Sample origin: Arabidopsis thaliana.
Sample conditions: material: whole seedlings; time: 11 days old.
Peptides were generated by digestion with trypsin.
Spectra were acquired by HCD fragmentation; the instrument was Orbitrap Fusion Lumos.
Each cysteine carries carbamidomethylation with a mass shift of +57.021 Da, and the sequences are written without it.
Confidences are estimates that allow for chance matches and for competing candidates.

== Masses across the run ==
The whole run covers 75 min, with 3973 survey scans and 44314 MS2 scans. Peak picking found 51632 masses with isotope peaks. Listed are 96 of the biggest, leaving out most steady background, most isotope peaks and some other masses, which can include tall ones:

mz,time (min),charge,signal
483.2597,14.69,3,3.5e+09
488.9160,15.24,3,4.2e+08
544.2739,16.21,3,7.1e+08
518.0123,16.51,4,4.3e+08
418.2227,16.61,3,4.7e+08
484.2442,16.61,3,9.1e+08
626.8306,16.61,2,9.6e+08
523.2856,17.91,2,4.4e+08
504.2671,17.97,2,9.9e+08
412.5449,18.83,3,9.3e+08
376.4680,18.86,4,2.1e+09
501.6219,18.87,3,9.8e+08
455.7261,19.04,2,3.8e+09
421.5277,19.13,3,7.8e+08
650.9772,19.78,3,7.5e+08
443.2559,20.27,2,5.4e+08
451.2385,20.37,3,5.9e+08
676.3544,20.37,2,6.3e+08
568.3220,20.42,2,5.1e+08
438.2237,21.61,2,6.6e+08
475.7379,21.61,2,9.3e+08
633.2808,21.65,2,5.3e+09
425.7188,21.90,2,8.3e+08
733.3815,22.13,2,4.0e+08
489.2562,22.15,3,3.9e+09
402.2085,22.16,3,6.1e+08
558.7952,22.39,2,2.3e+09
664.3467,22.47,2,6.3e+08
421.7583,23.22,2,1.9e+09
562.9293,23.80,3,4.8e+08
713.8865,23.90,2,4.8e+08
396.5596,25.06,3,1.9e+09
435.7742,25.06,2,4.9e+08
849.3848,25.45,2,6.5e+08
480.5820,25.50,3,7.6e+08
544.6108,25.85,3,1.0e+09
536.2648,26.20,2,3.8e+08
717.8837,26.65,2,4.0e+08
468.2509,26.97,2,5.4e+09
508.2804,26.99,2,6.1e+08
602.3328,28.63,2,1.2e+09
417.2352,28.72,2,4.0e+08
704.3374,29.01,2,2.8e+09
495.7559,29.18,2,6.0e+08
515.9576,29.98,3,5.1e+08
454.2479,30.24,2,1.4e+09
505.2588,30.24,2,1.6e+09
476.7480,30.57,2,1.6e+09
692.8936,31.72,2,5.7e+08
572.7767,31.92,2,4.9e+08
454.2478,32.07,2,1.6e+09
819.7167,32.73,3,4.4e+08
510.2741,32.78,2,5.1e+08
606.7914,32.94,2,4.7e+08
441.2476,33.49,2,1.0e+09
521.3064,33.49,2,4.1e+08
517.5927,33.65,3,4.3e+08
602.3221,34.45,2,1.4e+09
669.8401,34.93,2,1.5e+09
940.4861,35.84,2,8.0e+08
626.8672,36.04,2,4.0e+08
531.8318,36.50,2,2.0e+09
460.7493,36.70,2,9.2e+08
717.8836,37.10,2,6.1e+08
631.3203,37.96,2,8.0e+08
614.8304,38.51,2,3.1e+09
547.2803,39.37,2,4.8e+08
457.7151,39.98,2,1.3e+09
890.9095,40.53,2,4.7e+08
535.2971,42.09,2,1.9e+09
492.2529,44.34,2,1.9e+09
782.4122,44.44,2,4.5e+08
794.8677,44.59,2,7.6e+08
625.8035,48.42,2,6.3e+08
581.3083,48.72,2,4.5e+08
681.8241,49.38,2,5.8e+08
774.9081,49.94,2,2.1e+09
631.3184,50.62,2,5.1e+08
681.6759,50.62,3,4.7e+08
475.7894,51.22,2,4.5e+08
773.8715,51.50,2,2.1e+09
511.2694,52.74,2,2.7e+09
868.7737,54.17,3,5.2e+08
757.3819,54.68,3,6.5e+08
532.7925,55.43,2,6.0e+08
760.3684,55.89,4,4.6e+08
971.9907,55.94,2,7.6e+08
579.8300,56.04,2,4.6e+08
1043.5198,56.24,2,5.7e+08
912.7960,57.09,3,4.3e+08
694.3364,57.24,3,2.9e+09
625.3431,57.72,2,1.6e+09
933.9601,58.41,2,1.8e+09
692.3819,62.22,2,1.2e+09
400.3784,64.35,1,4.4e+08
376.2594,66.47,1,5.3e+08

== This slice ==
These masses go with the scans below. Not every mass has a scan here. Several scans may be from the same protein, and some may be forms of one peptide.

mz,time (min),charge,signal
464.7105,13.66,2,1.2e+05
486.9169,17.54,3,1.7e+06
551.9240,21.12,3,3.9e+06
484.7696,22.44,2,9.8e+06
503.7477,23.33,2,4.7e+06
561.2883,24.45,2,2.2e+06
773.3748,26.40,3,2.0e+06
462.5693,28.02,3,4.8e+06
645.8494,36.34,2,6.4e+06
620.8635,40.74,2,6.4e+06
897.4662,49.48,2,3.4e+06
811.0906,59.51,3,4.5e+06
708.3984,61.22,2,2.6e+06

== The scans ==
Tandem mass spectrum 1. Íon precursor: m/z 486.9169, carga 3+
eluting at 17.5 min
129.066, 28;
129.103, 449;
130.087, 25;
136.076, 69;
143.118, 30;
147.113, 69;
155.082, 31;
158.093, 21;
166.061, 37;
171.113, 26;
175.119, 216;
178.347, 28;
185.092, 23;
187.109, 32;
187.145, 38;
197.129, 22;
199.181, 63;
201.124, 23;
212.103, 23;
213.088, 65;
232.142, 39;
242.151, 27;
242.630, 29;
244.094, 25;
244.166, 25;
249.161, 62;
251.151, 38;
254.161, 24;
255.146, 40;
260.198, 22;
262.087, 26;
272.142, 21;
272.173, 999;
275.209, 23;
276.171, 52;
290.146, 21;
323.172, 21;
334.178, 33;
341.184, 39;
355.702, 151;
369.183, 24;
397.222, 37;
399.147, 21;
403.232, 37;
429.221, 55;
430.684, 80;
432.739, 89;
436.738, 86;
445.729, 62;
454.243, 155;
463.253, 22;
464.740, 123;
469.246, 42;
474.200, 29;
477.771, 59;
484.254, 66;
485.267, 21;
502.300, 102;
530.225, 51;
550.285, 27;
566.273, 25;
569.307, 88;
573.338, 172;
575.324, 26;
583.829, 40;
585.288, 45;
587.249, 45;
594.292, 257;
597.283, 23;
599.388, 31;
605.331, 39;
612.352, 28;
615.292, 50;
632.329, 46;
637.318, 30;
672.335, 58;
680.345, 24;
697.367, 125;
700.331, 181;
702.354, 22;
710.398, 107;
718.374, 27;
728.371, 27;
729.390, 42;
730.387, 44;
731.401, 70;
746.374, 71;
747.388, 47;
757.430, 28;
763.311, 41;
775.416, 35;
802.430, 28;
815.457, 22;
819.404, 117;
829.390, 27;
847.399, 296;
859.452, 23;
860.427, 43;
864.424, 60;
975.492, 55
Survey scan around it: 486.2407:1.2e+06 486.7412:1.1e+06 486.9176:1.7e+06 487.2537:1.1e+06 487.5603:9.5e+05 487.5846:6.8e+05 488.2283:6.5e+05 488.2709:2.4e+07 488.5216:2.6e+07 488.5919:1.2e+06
Fragment annotation:
| m/z | ion |
|---|---|
| 175.119 | y1 |
| 272.173 | y2 |
| 484.254 | y4 |
| 242.630 | y4^2+ |
| 612.352 | y5 |
| 530.225 | b4 |
| 587.249 | b5 |
| 700.331 | b6 |
| 847.399 | b7 |
| 975.492 | b8 |
| 594.292 | b10^2+ |
| 158.093 | y1-17 |
| 254.161 | y2-18 |
| 255.146 | y2-17 |
| 829.390 | b7-18 |
| 585.288 | b10-18^2+ |
| 672.335 | a6 |
| 819.404 | a7 |
| 341.184 | int KPD |
Rank 1: EREDGLFKPDPR
P(correct): 99%
Alternatives: -

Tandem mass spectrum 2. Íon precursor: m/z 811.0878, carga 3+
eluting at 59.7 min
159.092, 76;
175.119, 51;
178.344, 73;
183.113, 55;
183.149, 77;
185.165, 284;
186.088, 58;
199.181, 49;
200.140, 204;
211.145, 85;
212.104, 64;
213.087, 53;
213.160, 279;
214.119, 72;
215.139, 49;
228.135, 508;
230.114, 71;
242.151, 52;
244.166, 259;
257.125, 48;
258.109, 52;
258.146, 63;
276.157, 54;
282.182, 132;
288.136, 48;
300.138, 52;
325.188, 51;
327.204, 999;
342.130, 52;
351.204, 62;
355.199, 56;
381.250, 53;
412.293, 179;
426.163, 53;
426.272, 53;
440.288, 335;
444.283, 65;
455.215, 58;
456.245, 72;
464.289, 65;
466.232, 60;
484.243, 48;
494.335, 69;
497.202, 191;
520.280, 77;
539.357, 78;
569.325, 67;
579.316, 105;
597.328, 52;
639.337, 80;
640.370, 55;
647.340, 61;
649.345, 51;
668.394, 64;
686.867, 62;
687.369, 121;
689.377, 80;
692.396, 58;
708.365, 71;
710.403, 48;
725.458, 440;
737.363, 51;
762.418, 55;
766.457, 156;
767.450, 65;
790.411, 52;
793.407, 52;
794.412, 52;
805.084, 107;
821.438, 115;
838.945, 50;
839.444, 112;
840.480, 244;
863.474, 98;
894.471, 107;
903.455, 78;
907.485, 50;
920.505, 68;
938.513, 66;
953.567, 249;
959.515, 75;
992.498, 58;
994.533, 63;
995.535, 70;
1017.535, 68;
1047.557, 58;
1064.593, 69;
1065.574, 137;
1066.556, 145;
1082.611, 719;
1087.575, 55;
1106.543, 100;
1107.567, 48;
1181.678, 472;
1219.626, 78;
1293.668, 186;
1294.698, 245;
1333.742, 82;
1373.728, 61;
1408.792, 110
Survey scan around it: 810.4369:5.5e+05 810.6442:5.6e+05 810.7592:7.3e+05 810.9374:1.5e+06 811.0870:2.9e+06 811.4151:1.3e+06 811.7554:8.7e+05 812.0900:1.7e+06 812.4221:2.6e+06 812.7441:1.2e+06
Fragment annotation:
| m/z | ion |
|---|---|
| 276.157 | y2 |
| 520.280 | y4 |
| 992.498 | y8 |
| 1106.543 | y9 |
| 1219.626 | y10 |
| 838.945 | y14^2+ |
| 959.515 | y16^2+ |
| 1087.575 | y19^2+ |
| 258.109 | b2 |
| 258.146 | y2-18 |
| 426.163 | b4-17 |
| 497.202 | b5-17 |
| 737.363 | b7-18 |
| 230.114 | a2 |
| 805.084 | precursor-18^3+ |
Rank 1: QEANALQTLDKLNETLEMLEK
P(correct): 90%
Alternatives: -
Likely co-fragmented peptide: LVNLVEIDPLASIPK, charge 2, m/z 810.98; its peaks: b2 213.160, y2 244.166, b3 327.204, b4 440.288, y4 444.283, b5 539.357, y7 725.458, y8 840.480, y9 953.567, y10 1082.611, y11 1181.678

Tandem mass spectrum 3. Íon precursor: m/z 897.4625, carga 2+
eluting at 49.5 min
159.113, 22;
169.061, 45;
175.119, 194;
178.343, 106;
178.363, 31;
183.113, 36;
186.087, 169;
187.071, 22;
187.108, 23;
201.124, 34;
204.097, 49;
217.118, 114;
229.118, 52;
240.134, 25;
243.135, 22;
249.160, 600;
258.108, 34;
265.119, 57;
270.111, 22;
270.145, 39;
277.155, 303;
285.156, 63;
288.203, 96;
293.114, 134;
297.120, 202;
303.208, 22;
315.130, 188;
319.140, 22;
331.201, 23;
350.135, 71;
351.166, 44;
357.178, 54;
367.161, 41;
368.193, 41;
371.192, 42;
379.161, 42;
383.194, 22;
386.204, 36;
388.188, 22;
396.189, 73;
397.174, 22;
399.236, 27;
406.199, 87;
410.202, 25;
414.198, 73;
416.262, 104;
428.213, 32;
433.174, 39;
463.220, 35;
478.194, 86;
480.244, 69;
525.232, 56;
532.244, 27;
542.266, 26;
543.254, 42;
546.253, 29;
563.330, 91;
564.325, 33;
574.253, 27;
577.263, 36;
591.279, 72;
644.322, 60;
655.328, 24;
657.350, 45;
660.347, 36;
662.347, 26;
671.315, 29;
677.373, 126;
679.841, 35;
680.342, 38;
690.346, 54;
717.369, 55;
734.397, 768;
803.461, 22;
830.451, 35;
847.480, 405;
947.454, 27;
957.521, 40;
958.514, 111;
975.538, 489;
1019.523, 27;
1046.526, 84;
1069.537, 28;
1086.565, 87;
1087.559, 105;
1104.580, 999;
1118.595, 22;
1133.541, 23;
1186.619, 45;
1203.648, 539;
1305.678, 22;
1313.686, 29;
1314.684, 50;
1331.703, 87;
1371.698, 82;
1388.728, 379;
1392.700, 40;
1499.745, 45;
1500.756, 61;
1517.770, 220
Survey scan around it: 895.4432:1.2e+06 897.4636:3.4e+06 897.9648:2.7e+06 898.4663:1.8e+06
Fragment annotation:
| m/z | ion |
|---|---|
| 175.119 | y1 |
| 288.203 | y2 |
| 416.262 | y3 |
| 563.330 | y4 |
| 677.373 | y5 |
| 734.397 | y6 |
| 847.480 | y7 |
| 975.538 | y8 |
| 1104.580 | y9 |
| 1203.648 | y10 |
| 1331.703 | y11 |
| 1388.728 | y12 |
| 1517.770 | y13 |
| 277.155 | b2 |
| 406.199 | b3 |
| 463.220 | b4 |
| 591.279 | b5 |
| 690.346 | b6 |
| 947.454 | b8 |
| 399.236 | y3-17 |
| 660.347 | y5-17 |
| 717.369 | y6-17 |
| 830.451 | y7-17 |
| 958.514 | y8-17 |
| 1086.565 | y9-18 |
| 1087.559 | y9-17 |
| 1186.619 | y10-17 |
| 1313.686 | y11-18 |
| 1314.684 | y11-17 |
| 657.350 | y11-18^2+ |
| 1371.698 | y12-17 |
| 1500.756 | y13-17 |
| 388.188 | b3-18 |
| 574.253 | b5-17 |
| 249.160 | a2 |
| 662.347 | a6 |
| 169.061 | int EG-18 |
| 186.087 | int GQ |
| 187.071 | int EG |
| 201.124 | int VE-28 |
| 229.118 | int VE |
| 258.108 | int EQ |
| 265.119 | int YE-28 |
| 285.156 | int GQV |
| 293.114 | int YE |
| 297.120 | int EGQ-18 |
| 315.130 | int EGQ |
| 319.140 | int GNF |
| 350.135 | int YEG |
| 357.178 | int QVE |
| 371.192 | int EQL |
| 414.198 | int EGQV |
| 428.213 | int EQLG |
| 478.194 | int YEGQ |
Rank 1: LYEGQVEQLGNFQLR
P(correct): 99%
Alternatives: -

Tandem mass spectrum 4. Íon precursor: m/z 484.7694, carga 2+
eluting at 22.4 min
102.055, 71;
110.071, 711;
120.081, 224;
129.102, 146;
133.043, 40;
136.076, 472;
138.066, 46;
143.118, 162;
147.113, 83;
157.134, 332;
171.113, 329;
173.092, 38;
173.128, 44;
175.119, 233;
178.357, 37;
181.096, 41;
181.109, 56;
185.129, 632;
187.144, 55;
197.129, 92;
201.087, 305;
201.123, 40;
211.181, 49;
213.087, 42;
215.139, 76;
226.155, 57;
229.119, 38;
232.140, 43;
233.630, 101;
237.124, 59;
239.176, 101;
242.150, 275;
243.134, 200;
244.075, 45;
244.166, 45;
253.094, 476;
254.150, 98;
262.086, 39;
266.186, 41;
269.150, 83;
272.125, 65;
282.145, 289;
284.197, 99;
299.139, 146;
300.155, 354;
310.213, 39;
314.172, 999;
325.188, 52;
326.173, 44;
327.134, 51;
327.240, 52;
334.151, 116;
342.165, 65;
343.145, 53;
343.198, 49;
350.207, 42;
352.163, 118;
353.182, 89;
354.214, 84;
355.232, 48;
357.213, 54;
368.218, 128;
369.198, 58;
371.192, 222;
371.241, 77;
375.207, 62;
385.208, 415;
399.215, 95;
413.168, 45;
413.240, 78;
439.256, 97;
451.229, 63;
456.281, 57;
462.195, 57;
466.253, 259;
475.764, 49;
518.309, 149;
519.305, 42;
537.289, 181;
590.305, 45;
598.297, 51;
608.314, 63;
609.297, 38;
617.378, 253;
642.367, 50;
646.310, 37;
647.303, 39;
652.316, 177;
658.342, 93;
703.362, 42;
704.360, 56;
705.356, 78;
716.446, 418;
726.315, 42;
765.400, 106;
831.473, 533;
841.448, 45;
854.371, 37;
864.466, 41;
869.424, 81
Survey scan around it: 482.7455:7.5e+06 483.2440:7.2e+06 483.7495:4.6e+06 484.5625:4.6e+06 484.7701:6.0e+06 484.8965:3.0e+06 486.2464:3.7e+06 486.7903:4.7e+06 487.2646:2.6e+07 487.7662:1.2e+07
Fragment annotation:
| m/z | ion |
|---|---|
| 175.119 | y1 |
| 371.241 | y3 |
| 518.309 | y4 |
| 617.378 | y5 |
| 716.446 | y6 |
| 831.473 | y7 |
| 253.094 | b2 |
| 352.163 | b3 |
| 451.229 | b4 |
| 598.297 | b5 |
| 354.214 | y3-17 |
| 334.151 | b3-18 |
| 475.764 | precursor-18^2+ |
| 314.172 | int DVV |
| 110.071 | Imm-H |
| 120.081 | Imm-F |
Rank 1: HDVVFPVR
P(correct): 99%
Alternatives: -
Likely co-fragmented peptide: YYCTVIDAPGHR, charge 3, m/z 484.56; its peaks: b2 327.134, y3 369.198, y4 466.253, y5 537.289, y6 652.316, y7 765.400, y8 864.466

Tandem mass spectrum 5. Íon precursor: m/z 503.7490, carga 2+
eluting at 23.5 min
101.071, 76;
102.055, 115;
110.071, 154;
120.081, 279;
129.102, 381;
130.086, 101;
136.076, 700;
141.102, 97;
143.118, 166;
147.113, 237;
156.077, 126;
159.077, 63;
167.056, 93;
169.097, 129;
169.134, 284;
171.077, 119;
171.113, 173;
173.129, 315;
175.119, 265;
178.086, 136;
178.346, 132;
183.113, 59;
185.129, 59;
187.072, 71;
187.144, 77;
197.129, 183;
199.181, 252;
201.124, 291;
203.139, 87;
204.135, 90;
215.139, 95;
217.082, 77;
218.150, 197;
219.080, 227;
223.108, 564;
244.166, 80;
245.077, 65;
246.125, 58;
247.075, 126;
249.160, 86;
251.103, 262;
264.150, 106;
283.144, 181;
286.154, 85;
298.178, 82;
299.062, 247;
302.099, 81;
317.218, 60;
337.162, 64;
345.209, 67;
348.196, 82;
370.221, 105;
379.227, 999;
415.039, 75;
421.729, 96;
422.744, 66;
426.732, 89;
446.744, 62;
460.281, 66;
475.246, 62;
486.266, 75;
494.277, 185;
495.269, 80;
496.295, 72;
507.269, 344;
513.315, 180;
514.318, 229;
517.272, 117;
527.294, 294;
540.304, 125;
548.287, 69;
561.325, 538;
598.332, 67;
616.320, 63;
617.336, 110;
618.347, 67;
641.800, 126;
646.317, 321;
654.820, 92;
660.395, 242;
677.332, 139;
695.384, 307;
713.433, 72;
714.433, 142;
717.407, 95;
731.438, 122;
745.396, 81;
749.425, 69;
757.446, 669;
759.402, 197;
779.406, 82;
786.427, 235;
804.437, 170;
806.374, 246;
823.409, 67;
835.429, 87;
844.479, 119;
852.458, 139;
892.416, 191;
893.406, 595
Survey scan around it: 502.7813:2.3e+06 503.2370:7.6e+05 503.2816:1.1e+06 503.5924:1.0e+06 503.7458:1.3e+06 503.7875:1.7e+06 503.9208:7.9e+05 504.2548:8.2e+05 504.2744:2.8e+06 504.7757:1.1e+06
Fragment annotation:
| m/z | ion |
|---|---|
| 175.119 | y1 |
| 548.287 | y4 |
| 677.332 | y5 |
| 806.374 | y6 |
| 893.406 | y7 |
| 201.124 | b2 |
| 183.113 | b2-18 |
| 173.129 | a2 |
| 102.055 | Imm-E |
Rank 1: ISEEEMLR
P(correct): 90%
Alternatives: -
Likely co-fragmented peptide: YSPVTLEAK, charge 2, m/z 504.27; its peaks: y1 147.113, y2 218.150, b2 251.103, y4 460.281, y5 561.325, y6 660.395, y7 757.446, y8 844.479

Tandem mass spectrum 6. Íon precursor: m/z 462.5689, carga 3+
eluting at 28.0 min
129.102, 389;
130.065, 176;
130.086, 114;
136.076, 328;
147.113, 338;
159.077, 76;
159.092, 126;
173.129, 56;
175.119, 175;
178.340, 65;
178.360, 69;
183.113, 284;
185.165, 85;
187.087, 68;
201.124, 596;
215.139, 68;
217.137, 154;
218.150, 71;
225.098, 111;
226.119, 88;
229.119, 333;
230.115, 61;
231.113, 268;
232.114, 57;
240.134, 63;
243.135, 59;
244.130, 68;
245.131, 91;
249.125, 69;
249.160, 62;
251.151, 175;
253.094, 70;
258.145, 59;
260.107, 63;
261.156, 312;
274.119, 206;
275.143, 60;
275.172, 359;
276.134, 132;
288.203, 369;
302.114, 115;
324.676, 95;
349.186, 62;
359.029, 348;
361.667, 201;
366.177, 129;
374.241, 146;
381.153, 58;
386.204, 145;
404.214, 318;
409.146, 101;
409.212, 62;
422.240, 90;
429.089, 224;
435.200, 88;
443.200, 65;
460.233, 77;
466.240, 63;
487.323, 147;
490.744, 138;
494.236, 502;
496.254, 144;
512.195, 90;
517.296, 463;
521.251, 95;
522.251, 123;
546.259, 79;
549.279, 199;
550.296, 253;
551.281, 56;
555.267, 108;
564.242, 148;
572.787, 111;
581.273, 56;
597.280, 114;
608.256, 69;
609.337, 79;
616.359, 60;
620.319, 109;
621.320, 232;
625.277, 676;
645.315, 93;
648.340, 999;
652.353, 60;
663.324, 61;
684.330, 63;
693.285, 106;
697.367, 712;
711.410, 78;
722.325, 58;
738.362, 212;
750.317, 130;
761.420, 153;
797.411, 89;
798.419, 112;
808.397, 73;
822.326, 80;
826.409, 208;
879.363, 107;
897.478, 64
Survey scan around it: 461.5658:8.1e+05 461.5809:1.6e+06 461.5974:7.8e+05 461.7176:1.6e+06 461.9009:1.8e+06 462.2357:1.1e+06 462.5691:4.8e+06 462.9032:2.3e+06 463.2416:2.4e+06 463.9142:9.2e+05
Fragment annotation:
| m/z | ion |
|---|---|
| 147.113 | y1 |
| 218.150 | y2 |
| 275.172 | y3 |
| 404.214 | y4 |
| 517.296 | y5 |
| 648.340 | y6 |
| 324.676 | y6^2+ |
| 761.420 | y7 |
| 251.151 | b2 |
| 366.177 | b3 |
| 494.236 | b4 |
| 625.277 | b5 |
| 738.362 | b6 |
| 435.200 | b7^2+ |
| 129.102 | y1-18 |
| 130.086 | y1-17 |
| 201.124 | y2-17 |
| 258.145 | y3-17 |
| 386.204 | y4-18 |
| 608.256 | b5-17 |
| 466.240 | a4 |
| 597.280 | a5 |
| 381.153 | int HDQ |
| 512.195 | int HDQM |
Rank 1: IHDQMIMLEGAK
P(correct): 99%
Alternatives: -

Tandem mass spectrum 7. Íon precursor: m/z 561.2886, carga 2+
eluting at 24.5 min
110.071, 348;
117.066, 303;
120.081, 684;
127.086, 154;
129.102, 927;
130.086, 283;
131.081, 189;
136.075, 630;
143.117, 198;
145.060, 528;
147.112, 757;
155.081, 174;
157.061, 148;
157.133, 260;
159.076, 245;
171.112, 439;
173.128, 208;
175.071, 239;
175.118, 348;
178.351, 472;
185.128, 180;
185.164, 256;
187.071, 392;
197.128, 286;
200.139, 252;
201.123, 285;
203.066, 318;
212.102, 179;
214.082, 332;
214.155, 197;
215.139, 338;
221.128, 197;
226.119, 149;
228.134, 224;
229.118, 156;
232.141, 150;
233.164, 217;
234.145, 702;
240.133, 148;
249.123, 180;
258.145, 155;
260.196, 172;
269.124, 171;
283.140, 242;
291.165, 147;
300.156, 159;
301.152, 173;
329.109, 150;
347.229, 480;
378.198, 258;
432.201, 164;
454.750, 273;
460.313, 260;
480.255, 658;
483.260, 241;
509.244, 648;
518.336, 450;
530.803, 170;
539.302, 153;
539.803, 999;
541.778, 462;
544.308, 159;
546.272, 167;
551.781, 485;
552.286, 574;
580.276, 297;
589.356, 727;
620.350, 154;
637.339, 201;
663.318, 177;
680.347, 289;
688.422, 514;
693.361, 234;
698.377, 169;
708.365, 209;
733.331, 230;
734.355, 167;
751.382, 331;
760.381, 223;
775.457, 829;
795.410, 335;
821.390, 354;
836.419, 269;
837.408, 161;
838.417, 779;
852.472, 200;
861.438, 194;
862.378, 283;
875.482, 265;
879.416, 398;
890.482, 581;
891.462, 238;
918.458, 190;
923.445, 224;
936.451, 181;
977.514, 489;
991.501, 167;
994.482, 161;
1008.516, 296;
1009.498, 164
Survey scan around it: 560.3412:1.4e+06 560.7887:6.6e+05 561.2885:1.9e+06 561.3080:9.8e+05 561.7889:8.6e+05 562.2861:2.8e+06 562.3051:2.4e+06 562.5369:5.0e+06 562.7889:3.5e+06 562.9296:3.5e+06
Fragment annotation:
| m/z | ion |
|---|---|
| 147.112 | y1 |
| 234.145 | y2 |
| 347.229 | y3 |
| 460.313 | y4 |
| 589.356 | y5 |
| 688.422 | y6 |
| 775.457 | y7 |
| 890.482 | y8 |
| 977.514 | y9 |
| 145.060 | b2 |
| 129.102 | y1-18 |
| 130.086 | y1-17 |
| 480.255 | y9-18^2+ |
| 214.082 | b3-18 |
| 329.109 | b4-18 |
| 117.066 | a2 |
| 552.286 | precursor-18^2+ |
Rank 1: GSSDSVELLSK
P(correct): 99%
Alternatives: -

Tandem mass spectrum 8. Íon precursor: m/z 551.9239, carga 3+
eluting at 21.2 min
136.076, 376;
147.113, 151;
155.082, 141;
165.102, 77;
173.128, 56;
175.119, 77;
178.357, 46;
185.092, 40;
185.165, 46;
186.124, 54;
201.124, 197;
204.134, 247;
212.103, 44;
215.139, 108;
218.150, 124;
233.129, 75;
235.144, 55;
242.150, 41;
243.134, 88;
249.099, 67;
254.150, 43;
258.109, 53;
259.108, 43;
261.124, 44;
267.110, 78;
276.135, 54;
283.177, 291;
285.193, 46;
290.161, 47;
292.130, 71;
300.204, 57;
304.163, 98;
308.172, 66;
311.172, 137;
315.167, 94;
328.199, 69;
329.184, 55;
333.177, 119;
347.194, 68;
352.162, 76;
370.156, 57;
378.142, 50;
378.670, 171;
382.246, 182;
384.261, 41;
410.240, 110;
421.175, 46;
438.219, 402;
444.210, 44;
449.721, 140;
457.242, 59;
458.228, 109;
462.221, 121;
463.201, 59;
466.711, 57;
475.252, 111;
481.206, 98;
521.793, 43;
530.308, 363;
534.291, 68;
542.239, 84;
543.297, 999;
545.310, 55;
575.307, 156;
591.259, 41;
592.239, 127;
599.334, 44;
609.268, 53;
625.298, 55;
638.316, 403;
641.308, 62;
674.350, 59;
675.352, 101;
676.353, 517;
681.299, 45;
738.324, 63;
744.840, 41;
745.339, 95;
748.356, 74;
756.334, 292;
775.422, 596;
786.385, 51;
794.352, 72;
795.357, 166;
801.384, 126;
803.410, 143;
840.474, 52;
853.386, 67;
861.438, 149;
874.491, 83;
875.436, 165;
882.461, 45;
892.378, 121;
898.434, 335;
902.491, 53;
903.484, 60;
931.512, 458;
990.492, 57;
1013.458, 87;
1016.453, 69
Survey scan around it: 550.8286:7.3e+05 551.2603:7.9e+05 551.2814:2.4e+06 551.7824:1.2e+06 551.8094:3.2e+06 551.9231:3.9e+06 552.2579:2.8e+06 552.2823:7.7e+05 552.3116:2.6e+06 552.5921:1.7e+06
Fragment annotation:
| m/z | ion |
|---|---|
| 147.113 | y1 |
| 218.150 | y2 |
| 347.194 | y3 |
| 475.252 | y4 |
| 638.316 | y5 |
| 801.384 | y6 |
| 898.434 | y7 |
| 449.721 | y7^2+ |
| 1013.458 | y8 |
| 625.298 | y10^2+ |
| 276.135 | b2 |
| 542.239 | b4 |
| 641.308 | b5 |
| 756.334 | b6 |
| 378.670 | b6^2+ |
| 853.386 | b7 |
| 1016.453 | b8 |
| 201.124 | y2-17 |
| 329.184 | y3-18 |
| 457.242 | y4-18 |
| 458.228 | y4-17 |
| 681.299 | y11-17^2+ |
| 744.840 | y12-18^2+ |
| 745.339 | y12-17^2+ |
| 259.108 | b2-17 |
| 738.324 | b6-18 |
| 370.156 | b6-17^2+ |
| 352.162 | int HVD |
| 421.175 | int YQE |
| 481.206 | int EHVD |
| 136.076 | Imm-Y |
Rank 1: FQEHVDPYYQEAK
P(correct): 99%
Alternatives: -

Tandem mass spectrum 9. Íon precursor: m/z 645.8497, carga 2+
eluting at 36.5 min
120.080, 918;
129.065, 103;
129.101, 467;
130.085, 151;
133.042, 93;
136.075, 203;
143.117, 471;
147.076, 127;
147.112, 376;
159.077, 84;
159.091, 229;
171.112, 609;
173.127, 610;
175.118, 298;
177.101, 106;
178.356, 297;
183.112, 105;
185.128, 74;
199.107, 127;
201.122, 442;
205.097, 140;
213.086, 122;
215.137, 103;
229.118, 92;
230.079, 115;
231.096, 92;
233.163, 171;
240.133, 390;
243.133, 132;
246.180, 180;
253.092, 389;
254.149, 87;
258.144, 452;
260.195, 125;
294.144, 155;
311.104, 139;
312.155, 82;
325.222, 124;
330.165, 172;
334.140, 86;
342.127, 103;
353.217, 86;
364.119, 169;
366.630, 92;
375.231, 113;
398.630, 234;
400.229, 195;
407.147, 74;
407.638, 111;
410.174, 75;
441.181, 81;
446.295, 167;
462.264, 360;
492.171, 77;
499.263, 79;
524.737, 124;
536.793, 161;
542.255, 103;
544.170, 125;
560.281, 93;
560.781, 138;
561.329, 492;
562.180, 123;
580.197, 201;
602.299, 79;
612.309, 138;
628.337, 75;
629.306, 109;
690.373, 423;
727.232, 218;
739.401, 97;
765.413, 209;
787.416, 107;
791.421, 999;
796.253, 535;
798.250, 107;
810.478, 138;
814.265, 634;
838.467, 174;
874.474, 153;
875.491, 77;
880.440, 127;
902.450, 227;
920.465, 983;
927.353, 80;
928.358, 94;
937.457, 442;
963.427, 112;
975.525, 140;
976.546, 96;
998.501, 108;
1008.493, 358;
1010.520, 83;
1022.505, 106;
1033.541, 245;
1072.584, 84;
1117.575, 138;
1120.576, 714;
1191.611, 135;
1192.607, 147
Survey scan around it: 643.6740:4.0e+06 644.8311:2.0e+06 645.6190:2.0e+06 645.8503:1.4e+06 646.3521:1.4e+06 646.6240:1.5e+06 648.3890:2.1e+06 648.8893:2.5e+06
Fragment annotation:
| m/z | ion |
|---|---|
| 175.118 | y1 |
| 375.231 | y3 |
| 462.264 | y4 |
| 561.329 | y5 |
| 690.373 | y6 |
| 791.421 | y7 |
| 920.465 | y8 |
| 1033.541 | y9 |
| 1120.576 | y10 |
| 1191.611 | y11 |
| 171.112 | b2 |
| 258.144 | b3 |
| 902.450 | y8-18 |
| 240.133 | b3-18 |
| 353.217 | b4-18 |
| 143.117 | a2 |
| 312.155 | int SLE-18 |
| 330.165 | int SLE |
| 1192.607 | y11 13C |
Rank 1: VASLETEVSSLR
P(correct): 99%
Alternatives: -

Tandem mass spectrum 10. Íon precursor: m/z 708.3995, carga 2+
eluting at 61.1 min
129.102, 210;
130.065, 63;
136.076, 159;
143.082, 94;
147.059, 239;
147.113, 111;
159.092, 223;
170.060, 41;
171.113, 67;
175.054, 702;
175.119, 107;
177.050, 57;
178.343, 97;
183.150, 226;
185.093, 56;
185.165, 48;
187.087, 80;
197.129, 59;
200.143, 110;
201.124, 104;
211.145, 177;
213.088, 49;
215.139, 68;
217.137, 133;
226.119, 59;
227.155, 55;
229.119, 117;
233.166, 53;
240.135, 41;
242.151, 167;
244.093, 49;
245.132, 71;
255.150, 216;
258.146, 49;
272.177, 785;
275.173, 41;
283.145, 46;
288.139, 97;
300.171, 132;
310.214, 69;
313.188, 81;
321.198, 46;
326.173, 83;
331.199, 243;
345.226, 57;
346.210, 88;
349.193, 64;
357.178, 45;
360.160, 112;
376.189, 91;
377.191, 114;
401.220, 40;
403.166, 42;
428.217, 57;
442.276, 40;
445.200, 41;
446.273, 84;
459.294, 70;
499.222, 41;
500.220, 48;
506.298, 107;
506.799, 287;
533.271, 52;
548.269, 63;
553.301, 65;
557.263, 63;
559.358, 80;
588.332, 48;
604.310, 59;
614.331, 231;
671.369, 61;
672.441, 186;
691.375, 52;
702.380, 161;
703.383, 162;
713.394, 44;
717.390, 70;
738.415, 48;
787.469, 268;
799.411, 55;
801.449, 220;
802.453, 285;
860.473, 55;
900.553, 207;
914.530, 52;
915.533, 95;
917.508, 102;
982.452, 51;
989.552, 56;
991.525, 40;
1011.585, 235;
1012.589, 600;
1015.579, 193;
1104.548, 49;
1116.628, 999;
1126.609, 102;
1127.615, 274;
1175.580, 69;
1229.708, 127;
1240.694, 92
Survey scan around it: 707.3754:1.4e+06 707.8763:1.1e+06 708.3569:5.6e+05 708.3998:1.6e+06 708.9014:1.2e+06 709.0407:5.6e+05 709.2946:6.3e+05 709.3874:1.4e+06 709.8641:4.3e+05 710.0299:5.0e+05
Fragment annotation:
| m/z | ion |
|---|---|
| 175.119 | y1 |
| 345.226 | y3 |
| 446.273 | y4 |
| 559.358 | y5 |
| 672.441 | y6 |
| 787.469 | y7 |
| 900.553 | y8 |
| 1015.579 | y9 |
| 1116.628 | y10 |
| 1229.708 | y11 |
| 300.171 | b2 |
| 401.220 | b3 |
| 272.177 | a2 |
| 159.092 | Imm-W |
Rank 1: WITDLDLLTGLR
P(correct): 99%
Alternatives: -

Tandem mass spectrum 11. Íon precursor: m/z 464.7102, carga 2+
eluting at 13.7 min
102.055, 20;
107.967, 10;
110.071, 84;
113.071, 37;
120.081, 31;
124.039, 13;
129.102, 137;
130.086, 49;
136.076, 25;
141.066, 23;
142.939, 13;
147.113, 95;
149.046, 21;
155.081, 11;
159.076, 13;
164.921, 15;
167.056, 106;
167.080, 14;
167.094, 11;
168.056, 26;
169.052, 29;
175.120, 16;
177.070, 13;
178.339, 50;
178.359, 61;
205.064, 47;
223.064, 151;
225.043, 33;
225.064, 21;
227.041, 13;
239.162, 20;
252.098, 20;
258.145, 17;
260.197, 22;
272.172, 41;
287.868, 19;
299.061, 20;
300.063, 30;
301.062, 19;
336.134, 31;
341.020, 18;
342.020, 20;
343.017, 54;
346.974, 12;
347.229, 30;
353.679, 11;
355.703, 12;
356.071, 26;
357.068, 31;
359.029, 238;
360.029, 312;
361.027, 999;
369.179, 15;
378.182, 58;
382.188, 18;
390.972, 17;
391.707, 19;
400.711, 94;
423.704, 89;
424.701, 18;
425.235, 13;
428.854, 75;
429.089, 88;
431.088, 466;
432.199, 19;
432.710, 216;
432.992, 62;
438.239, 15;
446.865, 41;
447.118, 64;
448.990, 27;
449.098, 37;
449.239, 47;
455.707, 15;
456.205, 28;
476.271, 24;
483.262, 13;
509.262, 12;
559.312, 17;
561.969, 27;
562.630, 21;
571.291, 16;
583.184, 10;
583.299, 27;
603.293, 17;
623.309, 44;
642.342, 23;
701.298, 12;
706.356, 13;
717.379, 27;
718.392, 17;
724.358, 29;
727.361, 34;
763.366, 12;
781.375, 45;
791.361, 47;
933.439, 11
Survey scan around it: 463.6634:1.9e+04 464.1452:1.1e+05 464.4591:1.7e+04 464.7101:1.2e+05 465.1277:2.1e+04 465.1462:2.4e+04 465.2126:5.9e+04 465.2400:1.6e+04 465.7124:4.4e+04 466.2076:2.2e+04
Fragment annotation:
| m/z | ion |
|---|---|
| 147.113 | y1 |
| 260.197 | y2 |
| 347.229 | y3 |
| 476.271 | y4 |
| 623.309 | y5 |
| 724.358 | y6 |
| 781.375 | y7 |
| 205.064 | b2 |
| 129.102 | y1-18 |
| 130.086 | y1-17 |
| 559.312 | y5-64 |
| 353.679 | y6-18^2+ |
| 717.379 | y7-64 |
| 763.366 | y7-18 |
| 382.188 | y7-18^2+ |
| 141.066 | b2-64 |
| 177.070 | a2 |
| 432.710 | precursor-64^2+ |
| 455.707 | precursor-18^2+ |
| 102.055 | Imm-E |
Rank 1: M[Oxidation]GTM[Oxidation]ESLK
P(correct): 90%
Alternatives: -

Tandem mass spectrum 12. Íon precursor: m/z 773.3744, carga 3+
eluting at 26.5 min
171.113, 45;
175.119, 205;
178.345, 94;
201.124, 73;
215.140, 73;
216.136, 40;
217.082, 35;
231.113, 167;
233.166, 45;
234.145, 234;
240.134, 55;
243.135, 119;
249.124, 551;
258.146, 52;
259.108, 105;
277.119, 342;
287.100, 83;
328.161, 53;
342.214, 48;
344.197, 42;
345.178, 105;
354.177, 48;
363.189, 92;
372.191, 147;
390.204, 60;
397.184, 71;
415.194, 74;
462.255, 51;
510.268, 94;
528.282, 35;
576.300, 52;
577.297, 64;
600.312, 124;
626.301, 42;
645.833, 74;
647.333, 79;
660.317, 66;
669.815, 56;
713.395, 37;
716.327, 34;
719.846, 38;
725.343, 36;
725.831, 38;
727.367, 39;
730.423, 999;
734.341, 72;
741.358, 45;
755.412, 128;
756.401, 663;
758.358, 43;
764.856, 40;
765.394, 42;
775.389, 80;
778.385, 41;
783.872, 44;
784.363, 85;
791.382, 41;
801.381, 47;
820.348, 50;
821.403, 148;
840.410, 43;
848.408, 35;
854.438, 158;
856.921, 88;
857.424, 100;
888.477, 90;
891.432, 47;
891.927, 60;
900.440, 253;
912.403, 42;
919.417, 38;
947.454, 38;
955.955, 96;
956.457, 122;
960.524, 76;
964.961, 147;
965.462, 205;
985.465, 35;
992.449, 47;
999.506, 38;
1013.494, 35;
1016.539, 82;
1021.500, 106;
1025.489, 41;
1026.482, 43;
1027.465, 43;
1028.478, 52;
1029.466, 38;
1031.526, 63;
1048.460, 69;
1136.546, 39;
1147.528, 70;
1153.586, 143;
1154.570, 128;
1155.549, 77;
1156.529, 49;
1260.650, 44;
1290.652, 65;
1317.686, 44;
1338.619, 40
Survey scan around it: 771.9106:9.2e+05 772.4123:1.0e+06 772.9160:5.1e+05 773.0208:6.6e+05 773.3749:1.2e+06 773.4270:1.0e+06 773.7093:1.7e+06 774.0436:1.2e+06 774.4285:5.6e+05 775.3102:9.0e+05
Fragment annotation:
| m/z | ion |
|---|---|
| 234.145 | y2 |
| 363.189 | y3 |
| 462.255 | y4 |
| 576.300 | y5 |
| 647.333 | y6 |
| 775.389 | y7 |
| 888.477 | y8 |
| 1016.539 | y9 |
| 1153.586 | y10 |
| 577.297 | y10^2+ |
| 1290.652 | y11 |
| 645.833 | y11^2+ |
| 727.367 | y12^2+ |
| 821.403 | y14^2+ |
| 856.921 | y15^2+ |
| 900.440 | y16^2+ |
| 964.961 | y17^2+ |
| 1021.500 | y18^2+ |
| 277.119 | b2 |
| 390.204 | b3 |
| 216.136 | y2-18 |
| 345.178 | y3-18 |
| 758.358 | y7-17 |
| 999.506 | y9-17 |
| 848.408 | y15-17^2+ |
| 891.432 | y16-18^2+ |
| 891.927 | y16-17^2+ |
| 955.955 | y17-18^2+ |
| 956.457 | y17-17^2+ |
| 259.108 | b2-18 |
| 372.191 | b3-18 |
| 249.124 | a2 |
| 857.424 | y15^2+ 13C |
| 965.462 | y17^2+ 13C |
Rank 1: EFLESASTYHHQLQANVESK
P(correct): 99%
Alternatives: -

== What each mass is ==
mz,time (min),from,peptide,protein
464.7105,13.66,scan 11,M[Oxidation]GTM[Oxidation]ESLK,AATP1 (or a close relative)
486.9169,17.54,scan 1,EREDGLFKPDPR,PHS2
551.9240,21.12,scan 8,FQEHVDPYYQEAK,Uncharacterized protein (A0A5S9X107)
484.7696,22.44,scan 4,HDVVFPVR,PHS2
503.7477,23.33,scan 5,ISEEEMLR,Uncharacterized protein (A0A5S9X107)
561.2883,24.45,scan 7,GSSDSVELLSK,Uncharacterized protein (A0A5S9X107)
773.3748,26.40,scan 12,EFLESASTYHHQLQANVESK,Uncharacterized protein (A0A5S9X107)
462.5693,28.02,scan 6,IHDQMIMLEGAK,VPS32.2 (or a close relative)
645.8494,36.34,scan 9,VASLETEVSSLR,Uncharacterized protein (A0A5S9X107)
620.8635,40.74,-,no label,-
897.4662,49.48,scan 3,LYEGQVEQLGNFQLR,VPS32.2
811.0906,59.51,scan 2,QEANALQTLDKLNETLEMLEK,VPS32.2
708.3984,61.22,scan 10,WITDLDLLTGLR,PHS2

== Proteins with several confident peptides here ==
- Scans 1, 4 and 10: 3 peptides of Alpha-glucan phosphorylase 2, cytosolic (PHS2, Q9SD76). These scans cover residues 197-204, 515-526 and 731-742 of its 841 residues.
- Scans 2, 3 and 6: 3 peptides of Vacuolar protein sorting-associated protein 32 homolog 2 (VPS32.2, Q9SZE4). These scans cover residues 11-31 and 68-94 of its 219 residues. 1 of the peptides could also come from a close relative.
- Scans 5, 7, 8, 9 and 12: 5 peptides of Uncharacterized protein (C24_LOCUS8676, A0A5S9X107). These scans cover residues 88-99, 102-112, 182-189, 306-318 and 356-375 of its 458 residues.